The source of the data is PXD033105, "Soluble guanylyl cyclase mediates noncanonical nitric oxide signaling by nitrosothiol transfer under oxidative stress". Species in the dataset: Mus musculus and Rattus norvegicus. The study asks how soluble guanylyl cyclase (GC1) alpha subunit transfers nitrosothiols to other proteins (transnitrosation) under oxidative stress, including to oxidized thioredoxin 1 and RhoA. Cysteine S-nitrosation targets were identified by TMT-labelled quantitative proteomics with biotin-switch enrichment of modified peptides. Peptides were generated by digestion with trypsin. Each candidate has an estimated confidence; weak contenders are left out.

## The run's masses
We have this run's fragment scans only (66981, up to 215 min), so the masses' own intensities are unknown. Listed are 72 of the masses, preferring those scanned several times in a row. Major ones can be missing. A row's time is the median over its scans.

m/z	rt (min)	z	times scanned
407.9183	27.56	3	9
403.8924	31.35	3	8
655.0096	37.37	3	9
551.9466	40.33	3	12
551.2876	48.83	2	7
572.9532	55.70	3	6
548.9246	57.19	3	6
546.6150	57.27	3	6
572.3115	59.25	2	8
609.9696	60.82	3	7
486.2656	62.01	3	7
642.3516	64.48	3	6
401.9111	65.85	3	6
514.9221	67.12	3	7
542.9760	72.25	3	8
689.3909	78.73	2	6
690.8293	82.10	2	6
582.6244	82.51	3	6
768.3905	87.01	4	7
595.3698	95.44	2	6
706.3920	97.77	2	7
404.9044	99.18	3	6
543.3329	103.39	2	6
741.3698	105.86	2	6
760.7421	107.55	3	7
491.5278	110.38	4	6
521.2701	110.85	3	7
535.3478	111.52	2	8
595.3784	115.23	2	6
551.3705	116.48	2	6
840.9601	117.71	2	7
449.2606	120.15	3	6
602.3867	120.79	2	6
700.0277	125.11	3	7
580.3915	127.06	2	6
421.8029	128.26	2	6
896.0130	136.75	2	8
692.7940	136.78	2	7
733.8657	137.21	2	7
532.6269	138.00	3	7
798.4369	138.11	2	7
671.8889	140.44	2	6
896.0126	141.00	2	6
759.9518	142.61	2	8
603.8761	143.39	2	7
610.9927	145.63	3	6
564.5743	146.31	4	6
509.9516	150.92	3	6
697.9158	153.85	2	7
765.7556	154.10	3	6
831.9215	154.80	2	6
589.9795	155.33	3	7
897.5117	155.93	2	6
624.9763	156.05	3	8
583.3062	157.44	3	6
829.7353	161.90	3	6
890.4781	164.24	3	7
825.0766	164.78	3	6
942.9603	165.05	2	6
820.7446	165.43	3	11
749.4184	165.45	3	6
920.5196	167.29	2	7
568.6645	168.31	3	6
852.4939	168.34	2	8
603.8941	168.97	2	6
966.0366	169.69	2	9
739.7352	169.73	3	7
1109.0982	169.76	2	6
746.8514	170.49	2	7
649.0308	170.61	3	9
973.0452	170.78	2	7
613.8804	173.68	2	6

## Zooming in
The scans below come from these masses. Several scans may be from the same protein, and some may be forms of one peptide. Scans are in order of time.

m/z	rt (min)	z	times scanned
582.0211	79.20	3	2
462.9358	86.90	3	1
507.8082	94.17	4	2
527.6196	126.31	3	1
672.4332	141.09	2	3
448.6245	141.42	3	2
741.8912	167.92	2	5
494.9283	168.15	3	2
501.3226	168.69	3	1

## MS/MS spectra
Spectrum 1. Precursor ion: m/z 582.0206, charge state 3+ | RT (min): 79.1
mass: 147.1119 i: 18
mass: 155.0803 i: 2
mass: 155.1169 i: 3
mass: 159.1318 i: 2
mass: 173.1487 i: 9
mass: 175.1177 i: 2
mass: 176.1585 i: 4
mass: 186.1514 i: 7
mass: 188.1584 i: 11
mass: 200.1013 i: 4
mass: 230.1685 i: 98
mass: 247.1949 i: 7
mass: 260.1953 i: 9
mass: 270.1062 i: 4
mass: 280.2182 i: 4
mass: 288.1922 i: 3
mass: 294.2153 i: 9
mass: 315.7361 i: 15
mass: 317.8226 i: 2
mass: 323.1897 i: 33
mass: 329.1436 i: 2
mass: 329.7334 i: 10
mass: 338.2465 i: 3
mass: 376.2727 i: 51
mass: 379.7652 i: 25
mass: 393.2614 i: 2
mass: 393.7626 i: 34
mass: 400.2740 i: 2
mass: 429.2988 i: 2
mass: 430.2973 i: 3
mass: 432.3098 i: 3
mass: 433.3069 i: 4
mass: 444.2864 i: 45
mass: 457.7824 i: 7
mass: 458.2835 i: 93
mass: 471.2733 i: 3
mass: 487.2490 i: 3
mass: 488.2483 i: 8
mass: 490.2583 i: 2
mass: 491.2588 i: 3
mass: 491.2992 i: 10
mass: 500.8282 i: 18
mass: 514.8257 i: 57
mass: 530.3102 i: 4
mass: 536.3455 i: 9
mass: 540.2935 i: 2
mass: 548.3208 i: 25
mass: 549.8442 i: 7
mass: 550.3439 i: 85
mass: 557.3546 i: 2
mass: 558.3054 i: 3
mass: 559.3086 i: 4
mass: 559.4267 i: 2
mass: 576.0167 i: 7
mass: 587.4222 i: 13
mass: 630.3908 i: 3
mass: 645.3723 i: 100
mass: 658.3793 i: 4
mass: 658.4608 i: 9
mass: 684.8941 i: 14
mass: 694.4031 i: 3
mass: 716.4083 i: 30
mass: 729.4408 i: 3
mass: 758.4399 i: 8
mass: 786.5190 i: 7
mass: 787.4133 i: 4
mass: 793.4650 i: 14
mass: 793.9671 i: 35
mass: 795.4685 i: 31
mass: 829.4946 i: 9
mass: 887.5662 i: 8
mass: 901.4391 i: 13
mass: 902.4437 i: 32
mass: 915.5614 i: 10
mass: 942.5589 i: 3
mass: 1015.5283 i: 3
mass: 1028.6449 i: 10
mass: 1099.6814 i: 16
Best hit: [+229.1629]-K[+229.1629]AQEIAPGDK[+229.1629], almost certain
From: Peptidyl-prolyl cis-trans isomerase D (Ppid, Q6DGG0, Rattus norvegicus)
Peak assignments:
155.08 int(PG)
200.10 int(AQ)
230.17 whole tag
270.11 int(PGD)
294.22 b1++
323.19 y4++
329.14 int(AQE)
329.73 b2++
376.27 y1
393.76 b3++
458.28 b4++
491.30 y2
514.83 b5++
530.31 y3-H2O
548.32 y3
550.34 b6++
559.43 a1
576.02 prec-H2O+++
587.42 b1
645.37 y4
658.46 b2
684.89 b9++
716.41 y5
786.52 b3
829.49 y6
887.57 a4
915.56 b4
1028.64 b5
1099.68 b6

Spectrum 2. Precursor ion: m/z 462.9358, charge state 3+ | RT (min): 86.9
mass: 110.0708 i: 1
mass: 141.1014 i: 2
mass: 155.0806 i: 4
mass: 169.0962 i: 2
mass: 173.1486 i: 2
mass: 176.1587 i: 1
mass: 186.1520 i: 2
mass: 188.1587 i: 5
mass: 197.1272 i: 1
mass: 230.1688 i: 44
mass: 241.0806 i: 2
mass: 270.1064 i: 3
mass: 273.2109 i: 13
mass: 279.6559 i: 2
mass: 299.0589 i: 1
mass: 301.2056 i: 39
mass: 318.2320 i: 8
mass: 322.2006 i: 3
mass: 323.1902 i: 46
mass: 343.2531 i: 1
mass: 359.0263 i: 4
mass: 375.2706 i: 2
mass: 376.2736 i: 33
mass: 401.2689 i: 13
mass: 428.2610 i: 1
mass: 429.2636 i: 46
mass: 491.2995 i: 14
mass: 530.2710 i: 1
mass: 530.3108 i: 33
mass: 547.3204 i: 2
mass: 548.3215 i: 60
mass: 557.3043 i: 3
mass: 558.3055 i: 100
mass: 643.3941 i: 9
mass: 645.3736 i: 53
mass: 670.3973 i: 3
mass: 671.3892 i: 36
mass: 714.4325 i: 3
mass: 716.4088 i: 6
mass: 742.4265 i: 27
Compared with scan 1, this peptide measures about 357.25 Da lighter. Recurring here: scan 1's y1, y2, y3, y4, y4++ and y5. Moved by the same mass: that scan's b2 to 301.21 (b1 here), b3 to 429.26 (b2 here), b4 to 558.31 (b3 here), b5 to 671.39 (b4 here), b6 to 742.43 (b5 here).
Best hit: [+229.1629]-AQEIAPGDK[+229.1629], almost certain
From: Peptidyl-prolyl cis-trans isomerase D (Ppid, Q6DGG0, Rattus norvegicus)
Peak assignments:
141.10 int(AP-CO)
155.08 int(PG)
169.10 int(AP)
230.17 whole tag
270.11 int(PGD)
273.21 a1
301.21 b1
323.19 y4++
376.27 y1
401.27 a2
429.26 b2
491.30 y2
530.31 a3
548.32 y3
558.31 b3
643.39 a4
645.37 y4
671.39 b4
714.43 a5
716.41 y5
742.43 b5

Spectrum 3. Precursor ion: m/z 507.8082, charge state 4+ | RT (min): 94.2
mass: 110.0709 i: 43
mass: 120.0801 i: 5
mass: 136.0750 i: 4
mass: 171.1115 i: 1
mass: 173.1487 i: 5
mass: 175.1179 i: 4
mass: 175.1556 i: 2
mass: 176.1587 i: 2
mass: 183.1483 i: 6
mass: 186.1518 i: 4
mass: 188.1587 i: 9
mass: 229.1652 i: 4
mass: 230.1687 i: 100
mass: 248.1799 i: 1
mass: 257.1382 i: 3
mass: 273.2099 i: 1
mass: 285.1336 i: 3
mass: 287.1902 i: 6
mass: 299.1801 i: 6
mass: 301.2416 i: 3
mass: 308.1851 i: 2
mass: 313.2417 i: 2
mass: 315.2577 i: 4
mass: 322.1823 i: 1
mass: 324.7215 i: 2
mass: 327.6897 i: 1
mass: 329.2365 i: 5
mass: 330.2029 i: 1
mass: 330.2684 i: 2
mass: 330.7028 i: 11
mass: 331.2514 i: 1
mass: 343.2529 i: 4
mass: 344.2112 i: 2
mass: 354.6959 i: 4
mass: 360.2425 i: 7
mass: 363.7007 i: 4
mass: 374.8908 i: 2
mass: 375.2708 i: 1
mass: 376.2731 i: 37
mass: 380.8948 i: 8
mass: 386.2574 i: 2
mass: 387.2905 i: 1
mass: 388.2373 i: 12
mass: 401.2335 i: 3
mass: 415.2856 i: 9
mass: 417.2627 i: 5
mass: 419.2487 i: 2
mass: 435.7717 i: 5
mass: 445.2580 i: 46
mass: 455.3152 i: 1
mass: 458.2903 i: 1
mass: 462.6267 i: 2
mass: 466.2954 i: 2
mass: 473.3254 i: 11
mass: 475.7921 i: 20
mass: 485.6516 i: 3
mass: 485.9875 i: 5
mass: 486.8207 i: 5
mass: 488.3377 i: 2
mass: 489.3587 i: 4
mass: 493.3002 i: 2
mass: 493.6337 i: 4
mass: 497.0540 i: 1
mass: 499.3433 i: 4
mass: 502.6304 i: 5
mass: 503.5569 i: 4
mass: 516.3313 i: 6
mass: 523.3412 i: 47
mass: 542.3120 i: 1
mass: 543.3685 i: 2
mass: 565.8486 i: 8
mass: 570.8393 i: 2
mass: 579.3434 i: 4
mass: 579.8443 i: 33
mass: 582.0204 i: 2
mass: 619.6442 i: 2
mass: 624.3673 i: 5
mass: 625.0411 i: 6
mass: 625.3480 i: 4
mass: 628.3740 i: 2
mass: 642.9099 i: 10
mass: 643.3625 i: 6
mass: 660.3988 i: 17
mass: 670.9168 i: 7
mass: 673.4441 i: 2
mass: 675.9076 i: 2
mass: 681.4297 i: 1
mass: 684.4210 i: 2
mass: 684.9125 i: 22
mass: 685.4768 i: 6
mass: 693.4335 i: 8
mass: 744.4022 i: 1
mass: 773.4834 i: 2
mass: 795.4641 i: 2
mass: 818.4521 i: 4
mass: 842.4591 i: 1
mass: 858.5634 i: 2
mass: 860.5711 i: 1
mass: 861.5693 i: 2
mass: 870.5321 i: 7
Best hit: [+229.1629]-GTGPTTGK[+229.1629]PLHFK[+229.1629], almost certain
From: Peptidyl-prolyl cis-trans isomerase D (Ppid, Q6DGG0, Rattus norvegicus)
Peak assignments:
110.07 immonium H
120.08 immonium F
230.17 whole tag
257.14 int(HF-CO)
285.13 int(HF)
287.19 b1
330.70 y3++
360.24 a2
376.27 y1
387.29 int(GK[+229.1629]-CO)
388.24 b2
415.29 int(GK[+229.1629])
417.26 a3
435.77 y5++
445.26 b3
455.32 int(K[+229.1629]P)
462.63 y8+++
502.63 b11+++
503.56 prec-NH3++++
516.33 int(TGK[+229.1629])
523.34 y2
542.31 b4
570.84 b8-H2O++
579.84 b8++
625.35 b5-H2O
628.37 b9++
642.91 y7++
643.36 b5
660.40 y3
675.91 b10-H2O++
684.91 b10++
693.43 y8++
744.40 b6
773.48 y4
870.53 y5

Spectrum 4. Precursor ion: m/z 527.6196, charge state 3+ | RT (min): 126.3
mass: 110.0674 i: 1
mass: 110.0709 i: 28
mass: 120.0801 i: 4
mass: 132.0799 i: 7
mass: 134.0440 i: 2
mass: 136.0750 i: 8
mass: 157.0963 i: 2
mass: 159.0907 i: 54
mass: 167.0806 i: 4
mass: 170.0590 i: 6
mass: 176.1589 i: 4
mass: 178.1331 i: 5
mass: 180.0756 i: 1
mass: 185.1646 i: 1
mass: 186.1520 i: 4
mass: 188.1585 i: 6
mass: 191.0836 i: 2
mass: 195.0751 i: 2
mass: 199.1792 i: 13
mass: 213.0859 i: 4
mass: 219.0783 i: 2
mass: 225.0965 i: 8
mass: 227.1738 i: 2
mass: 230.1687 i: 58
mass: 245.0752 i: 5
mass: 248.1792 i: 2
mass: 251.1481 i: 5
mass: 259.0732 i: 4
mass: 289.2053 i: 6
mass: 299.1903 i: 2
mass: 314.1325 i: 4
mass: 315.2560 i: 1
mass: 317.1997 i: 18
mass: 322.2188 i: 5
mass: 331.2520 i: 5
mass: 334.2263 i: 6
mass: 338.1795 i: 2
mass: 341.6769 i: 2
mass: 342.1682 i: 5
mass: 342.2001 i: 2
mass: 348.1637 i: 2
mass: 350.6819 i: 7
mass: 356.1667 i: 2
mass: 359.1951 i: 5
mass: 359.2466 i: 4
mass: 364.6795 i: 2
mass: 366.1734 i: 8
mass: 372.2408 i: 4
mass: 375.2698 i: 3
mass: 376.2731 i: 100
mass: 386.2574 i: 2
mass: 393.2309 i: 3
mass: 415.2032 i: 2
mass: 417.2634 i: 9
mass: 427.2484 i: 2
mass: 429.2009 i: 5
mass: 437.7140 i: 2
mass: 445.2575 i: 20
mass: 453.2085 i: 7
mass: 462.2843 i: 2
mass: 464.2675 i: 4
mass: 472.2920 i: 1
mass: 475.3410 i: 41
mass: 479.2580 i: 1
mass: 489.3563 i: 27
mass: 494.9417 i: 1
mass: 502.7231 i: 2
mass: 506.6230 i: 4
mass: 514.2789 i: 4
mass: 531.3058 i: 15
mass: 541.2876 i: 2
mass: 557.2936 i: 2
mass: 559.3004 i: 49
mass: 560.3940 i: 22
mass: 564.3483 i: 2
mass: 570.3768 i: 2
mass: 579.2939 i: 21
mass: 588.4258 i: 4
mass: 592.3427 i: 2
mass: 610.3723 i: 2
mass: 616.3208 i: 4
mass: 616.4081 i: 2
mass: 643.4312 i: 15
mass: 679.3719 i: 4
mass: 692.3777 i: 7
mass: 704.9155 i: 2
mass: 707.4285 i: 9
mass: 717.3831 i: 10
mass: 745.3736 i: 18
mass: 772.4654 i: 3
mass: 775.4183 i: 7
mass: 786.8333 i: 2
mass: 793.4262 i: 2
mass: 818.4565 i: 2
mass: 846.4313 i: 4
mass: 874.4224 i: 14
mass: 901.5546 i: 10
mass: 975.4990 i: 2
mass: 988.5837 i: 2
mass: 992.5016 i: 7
Best hit: [+229.1629]-SQNWEM[+15.9949]AIK[+229.1629], almost certain
From: Peptidyl-prolyl cis-trans isomerase D (Ppid, Q6DGG0, Rattus norvegicus)
Peak assignments:
159.09 immonium W
191.08 int(M[+15.9949]A-CO)
219.08 int(M[+15.9949]A)
230.17 whole tag
289.21 a1
317.20 b1
359.25 y1-NH3
376.27 y1
417.26 a2
427.25 b2-H2O
445.26 b2
489.36 y2
531.31 a3
541.29 b3-H2O
559.30 b3
560.39 y3
643.43 y4-CH4SO
707.43 y4
717.38 a4
745.37 b4
818.46 y5-H2O
874.42 b5

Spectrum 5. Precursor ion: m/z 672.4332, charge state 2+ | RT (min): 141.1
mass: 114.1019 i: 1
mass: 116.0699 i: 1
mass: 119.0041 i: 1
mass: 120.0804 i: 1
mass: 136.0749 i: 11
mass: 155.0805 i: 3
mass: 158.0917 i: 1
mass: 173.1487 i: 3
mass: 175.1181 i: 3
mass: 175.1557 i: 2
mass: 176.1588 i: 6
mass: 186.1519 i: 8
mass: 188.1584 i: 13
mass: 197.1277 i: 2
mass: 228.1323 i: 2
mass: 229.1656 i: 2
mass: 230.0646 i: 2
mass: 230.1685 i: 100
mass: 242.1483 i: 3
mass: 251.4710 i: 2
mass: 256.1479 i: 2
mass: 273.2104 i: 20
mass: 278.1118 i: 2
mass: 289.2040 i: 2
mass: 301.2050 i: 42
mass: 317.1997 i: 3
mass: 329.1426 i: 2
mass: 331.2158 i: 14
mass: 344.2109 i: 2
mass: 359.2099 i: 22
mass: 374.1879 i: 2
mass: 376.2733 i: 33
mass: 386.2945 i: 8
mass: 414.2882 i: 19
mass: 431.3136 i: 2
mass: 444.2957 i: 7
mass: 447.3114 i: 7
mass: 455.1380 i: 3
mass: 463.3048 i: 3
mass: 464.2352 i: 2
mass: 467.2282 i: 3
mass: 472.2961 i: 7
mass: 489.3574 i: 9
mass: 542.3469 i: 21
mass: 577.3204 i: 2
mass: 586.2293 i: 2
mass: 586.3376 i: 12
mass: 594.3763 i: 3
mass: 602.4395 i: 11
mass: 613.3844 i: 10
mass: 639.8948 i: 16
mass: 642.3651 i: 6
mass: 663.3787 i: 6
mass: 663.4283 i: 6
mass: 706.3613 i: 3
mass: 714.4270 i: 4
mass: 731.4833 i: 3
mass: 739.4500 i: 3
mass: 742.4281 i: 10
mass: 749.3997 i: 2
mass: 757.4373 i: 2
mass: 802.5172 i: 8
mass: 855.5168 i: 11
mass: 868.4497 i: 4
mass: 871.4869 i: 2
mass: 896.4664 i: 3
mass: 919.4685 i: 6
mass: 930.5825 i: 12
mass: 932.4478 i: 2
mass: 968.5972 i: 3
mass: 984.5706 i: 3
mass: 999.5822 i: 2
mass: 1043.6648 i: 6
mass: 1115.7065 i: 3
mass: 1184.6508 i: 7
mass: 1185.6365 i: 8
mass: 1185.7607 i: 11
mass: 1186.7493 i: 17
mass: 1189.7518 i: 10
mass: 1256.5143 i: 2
Best hit: [+229.1629]-AIQAELLK[+229.1629], almost certain
From: Peptidyl-prolyl cis-trans isomerase D (Ppid, Q6DGG0, Rattus norvegicus)
Peak assignments:
230.17 whole tag
273.21 a1
301.21 b1
329.14 int(QAE)
376.27 y1
386.29 a2
414.29 b2
489.36 y2
542.35 b3
602.44 y3
613.38 b4
663.43 prec-H2O++
714.43 a5
731.48 y4
742.43 b5
802.52 y5
855.52 b6
930.58 y6
968.60 b7
1043.66 y7
Probable co-eluting peptide: [+229.1629]-ELNYFAK[+229.1629] (2+, m/z 671.89): y2 447.31, b2 472.30, b3 586.34, y3 594.38, b4 749.40, y4 757.44, y5 871.49, b5 896.47, y6 984.57

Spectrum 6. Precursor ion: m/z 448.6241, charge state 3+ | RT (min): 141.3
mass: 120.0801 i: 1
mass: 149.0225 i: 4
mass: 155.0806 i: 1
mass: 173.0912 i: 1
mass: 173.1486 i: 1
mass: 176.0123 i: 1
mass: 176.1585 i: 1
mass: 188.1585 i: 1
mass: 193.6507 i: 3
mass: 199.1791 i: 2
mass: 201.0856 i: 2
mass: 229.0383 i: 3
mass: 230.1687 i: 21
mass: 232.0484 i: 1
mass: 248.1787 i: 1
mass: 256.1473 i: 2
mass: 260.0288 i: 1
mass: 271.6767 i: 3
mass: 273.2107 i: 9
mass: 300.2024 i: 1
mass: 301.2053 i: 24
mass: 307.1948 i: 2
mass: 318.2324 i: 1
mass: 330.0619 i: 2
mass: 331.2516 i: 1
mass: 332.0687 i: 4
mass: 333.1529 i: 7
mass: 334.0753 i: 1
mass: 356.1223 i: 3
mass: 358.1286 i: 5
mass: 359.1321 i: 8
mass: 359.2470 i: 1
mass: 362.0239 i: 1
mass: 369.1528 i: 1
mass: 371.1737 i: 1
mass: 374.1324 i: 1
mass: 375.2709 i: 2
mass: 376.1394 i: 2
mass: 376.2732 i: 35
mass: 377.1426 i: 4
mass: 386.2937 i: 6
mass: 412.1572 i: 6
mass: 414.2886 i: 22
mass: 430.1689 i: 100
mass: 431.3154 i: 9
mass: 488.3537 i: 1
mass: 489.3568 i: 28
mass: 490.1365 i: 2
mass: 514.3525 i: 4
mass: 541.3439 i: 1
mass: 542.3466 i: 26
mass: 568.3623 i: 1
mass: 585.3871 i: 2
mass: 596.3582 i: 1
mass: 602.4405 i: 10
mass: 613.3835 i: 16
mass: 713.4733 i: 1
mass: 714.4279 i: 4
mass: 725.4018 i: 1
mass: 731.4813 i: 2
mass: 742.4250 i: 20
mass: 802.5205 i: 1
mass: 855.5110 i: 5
Same neutral mass as scan 5, at another charge and at about the same time. Recurring here: that scan's b4, b5, b6, y1, y2, y3, y4 and y5.
Best hit: [+229.1629]-AIQAELLK[+229.1629], almost certain
From: Peptidyl-prolyl cis-trans isomerase D (Ppid, Q6DGG0, Rattus norvegicus)
Peak assignments:
173.09 int(AE-CO)
201.09 int(AE)
230.17 whole tag
273.21 a1
301.21 b1
359.25 y1-NH3
376.27 y1
386.29 a2
414.29 b2
489.36 y2
514.35 a3
542.35 b3
585.39 a4
596.36 b4-NH3
602.44 y3
613.38 b4
713.47 y4-H2O
714.43 a5
725.40 b5-NH3
731.48 y4
742.43 b5
802.52 y5
855.51 b6

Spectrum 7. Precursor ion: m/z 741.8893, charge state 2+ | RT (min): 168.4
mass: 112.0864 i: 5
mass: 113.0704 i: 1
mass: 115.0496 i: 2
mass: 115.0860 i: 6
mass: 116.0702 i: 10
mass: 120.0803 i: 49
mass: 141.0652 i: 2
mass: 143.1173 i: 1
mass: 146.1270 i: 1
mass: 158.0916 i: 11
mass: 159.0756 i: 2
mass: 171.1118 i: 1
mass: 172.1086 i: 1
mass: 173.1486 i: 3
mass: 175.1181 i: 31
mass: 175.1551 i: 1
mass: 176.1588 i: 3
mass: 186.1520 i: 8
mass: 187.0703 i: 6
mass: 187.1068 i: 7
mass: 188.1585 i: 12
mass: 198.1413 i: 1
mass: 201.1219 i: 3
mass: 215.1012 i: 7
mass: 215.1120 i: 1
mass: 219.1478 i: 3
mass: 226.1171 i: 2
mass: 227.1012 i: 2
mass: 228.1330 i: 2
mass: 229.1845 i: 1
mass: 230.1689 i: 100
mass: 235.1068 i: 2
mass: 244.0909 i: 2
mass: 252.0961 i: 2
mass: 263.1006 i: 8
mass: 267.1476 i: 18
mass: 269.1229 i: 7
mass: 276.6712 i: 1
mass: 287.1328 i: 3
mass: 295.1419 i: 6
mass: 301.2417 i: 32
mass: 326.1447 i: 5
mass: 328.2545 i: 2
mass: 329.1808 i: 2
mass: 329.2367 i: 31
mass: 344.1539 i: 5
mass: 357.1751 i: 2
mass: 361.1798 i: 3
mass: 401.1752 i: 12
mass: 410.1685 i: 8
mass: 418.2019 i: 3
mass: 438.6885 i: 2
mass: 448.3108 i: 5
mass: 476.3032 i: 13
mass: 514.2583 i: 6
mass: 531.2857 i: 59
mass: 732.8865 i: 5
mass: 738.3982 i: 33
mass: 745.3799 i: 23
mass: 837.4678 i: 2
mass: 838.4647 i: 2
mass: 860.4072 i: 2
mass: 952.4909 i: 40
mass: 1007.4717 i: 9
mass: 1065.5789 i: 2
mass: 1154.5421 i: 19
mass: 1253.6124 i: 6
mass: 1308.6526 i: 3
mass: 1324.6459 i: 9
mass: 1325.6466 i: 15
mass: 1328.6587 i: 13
Best hit: [+229.1629]-VFFDVDIGGER, almost certain
From: Peptidyl-prolyl cis-trans isomerase D (Ppid, Q6DGG0, Rattus norvegicus)
Peak assignments:
112.09 immonium R-NH3
115.05 int(GG)
120.08 immonium F
143.12 int(IG-CO)
158.09 y1-NH3
159.08 int(GE-CO)
171.11 int(IG)
175.12 y1
187.07 int(GE)
187.11 int(DV-CO)
215.10 int(DV)
228.13 int(IGG)
230.17 whole tag
235.11 int(FD-CO)
244.09 int(GGE)
263.10 int(FD)
267.15 int(FF-CO)
287.13 y2-NH3
295.14 int(FF)
301.24 a1
329.24 b1
344.15 y3-NH3
357.18 int(IGGE)
361.18 y3
401.18 y4-NH3
410.17 int(FFD)
418.20 y4
448.31 a2
476.30 b2
514.26 y5-NH3
531.29 y5
732.89 prec-H2O++
738.40 b4
745.38 y7
837.47 b5
838.46 b5 iso1
860.41 y8
952.49 b6
1007.47 y9
1065.58 b7
1154.54 y10
1308.65 b10

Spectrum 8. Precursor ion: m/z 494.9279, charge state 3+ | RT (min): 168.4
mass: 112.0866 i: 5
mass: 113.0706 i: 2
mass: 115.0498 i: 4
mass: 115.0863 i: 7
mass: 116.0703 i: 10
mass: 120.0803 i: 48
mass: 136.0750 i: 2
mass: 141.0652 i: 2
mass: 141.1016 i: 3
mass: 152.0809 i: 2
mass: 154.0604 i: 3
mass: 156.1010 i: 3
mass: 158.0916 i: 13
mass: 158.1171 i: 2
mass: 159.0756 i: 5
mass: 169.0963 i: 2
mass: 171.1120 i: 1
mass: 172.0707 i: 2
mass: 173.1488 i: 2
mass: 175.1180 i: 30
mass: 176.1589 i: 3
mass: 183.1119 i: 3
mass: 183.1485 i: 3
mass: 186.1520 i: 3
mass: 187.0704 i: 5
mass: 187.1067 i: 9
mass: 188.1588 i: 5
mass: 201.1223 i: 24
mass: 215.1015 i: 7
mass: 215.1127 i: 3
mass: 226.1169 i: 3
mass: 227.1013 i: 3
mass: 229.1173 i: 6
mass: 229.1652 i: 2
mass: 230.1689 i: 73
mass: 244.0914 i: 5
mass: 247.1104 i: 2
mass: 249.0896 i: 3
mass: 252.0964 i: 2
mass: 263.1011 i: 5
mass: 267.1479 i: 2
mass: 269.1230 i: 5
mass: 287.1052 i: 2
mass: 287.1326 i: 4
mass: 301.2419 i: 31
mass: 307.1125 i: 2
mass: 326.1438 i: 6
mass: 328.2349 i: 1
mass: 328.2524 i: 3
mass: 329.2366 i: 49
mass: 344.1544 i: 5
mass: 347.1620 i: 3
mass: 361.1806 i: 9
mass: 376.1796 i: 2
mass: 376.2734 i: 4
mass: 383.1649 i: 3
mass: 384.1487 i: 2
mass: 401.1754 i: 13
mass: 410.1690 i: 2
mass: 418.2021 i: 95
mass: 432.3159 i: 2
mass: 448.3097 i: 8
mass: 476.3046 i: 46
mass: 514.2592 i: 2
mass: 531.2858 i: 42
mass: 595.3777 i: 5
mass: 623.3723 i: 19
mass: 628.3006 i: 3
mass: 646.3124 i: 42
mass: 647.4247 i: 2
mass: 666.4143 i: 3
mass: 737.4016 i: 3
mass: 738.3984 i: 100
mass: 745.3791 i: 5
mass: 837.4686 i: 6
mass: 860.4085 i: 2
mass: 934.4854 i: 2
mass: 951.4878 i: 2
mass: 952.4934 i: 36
The same neutral mass as scan 7, in a different charge state and at about the same time. The peaks in common include that scan's b5, b6, y1, y3, y4, y5, y7 and y8.
Best hit: [+229.1629]-VFFDVDIGGER, almost certain
From: Peptidyl-prolyl cis-trans isomerase D (Ppid, Q6DGG0, Rattus norvegicus)
Peak assignments:
112.09 immonium R-NH3
115.05 int(GG)
120.08 immonium F
158.09 y1-NH3
159.08 int(GE-CO)
171.11 int(IG)
175.12 y1
187.07 int(GE)
187.11 int(DV-CO)
201.12 int(DI-CO)
215.10 int(DV)
229.12 int(DI)
230.17 whole tag
244.09 int(GGE)
263.10 int(FD)
287.13 y2-NH3
301.24 a1
329.24 b1
344.15 y3-NH3
361.18 y3
401.18 y4-NH3
410.17 int(FFD)
418.20 y4
448.31 a2
476.30 b2
514.26 y5-NH3
531.29 y5
595.38 a3
623.37 b3
628.30 y6-H2O
646.31 y6
738.40 b4
745.38 y7
837.47 b5
860.41 y8
934.49 b6-H2O
952.49 b6

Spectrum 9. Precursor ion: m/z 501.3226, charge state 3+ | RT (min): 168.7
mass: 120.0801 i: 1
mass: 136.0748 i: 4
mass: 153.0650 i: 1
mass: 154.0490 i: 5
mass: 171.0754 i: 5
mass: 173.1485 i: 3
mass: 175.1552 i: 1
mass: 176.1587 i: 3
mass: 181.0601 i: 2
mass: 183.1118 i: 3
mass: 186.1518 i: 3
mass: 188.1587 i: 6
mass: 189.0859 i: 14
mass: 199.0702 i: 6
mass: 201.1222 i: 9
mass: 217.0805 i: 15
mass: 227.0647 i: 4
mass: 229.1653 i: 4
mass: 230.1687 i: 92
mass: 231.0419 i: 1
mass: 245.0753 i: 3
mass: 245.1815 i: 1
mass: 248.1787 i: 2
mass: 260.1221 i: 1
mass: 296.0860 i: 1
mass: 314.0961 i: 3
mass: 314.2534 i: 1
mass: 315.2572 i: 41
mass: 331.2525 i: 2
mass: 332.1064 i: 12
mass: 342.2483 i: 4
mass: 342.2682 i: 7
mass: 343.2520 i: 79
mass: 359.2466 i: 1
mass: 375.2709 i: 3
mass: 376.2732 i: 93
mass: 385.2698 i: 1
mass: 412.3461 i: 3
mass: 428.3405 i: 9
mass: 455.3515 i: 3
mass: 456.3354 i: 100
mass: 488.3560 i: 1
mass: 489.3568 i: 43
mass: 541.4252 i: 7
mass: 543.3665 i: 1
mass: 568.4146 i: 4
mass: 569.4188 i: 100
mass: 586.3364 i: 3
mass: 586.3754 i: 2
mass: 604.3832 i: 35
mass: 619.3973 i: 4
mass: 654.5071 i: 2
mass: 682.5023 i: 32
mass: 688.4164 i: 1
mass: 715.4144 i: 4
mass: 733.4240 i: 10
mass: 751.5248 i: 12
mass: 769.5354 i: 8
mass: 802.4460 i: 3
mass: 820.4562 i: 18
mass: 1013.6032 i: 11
Best hit: [+229.1629]-ILLISEDLK[+229.1629], almost certain
From: Peptidyl-prolyl cis-trans isomerase D (Ppid, Q6DGG0, Rattus norvegicus)
Peak assignments:
183.11 int(IS-H2O)
189.09 int(SE-CO)
199.07 int(SE-H2O)
201.12 int(IS)
217.08 int(SE)
227.06 int(ED-H2O)
230.17 whole tag
245.08 int(ED)
245.18 y2++
314.10 int(SED-H2O)
315.26 a1
332.11 int(SED)
343.25 b1
359.25 y1-NH3
376.27 y1
428.34 a2
456.34 b2
489.36 y2
541.43 a3
569.42 b3
586.38 y3-H2O
604.38 y3
654.51 a4
682.50 b4
715.41 y4-H2O
733.42 y4
751.52 b5-H2O
769.54 b5
802.45 y5-H2O
820.46 y5
1013.60 b7

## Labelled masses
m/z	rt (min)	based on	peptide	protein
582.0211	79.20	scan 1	[+229.1629]-K[+229.1629]AQEIAPGDK[+229.1629]	Ppid
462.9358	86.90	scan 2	[+229.1629]-AQEIAPGDK[+229.1629]	Ppid
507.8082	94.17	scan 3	[+229.1629]-GTGPTTGK[+229.1629]PLHFK[+229.1629]	Ppid
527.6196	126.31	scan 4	[+229.1629]-SQNWEM[+15.9949]AIK[+229.1629]	Ppid
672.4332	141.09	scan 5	[+229.1629]-AIQAELLK[+229.1629]	Ppid
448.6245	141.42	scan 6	[+229.1629]-AIQAELLK[+229.1629]	Ppid
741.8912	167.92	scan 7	[+229.1629]-VFFDVDIGGER	Ppid
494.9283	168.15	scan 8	[+229.1629]-VFFDVDIGGER	Ppid
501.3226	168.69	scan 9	[+229.1629]-ILLISEDLK[+229.1629]	Ppid

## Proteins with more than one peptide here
- Scans 1, 2, 3, 4, 5, 6, 7, 8 and 9: 7 peptides of Peptidyl-prolyl cis-trans isomerase D (Ppid, Q6DGG0, Rattus norvegicus). These scans cover residues 18-28, 57-69, 219-227, 236-244 and 332-349 of its 370 residues.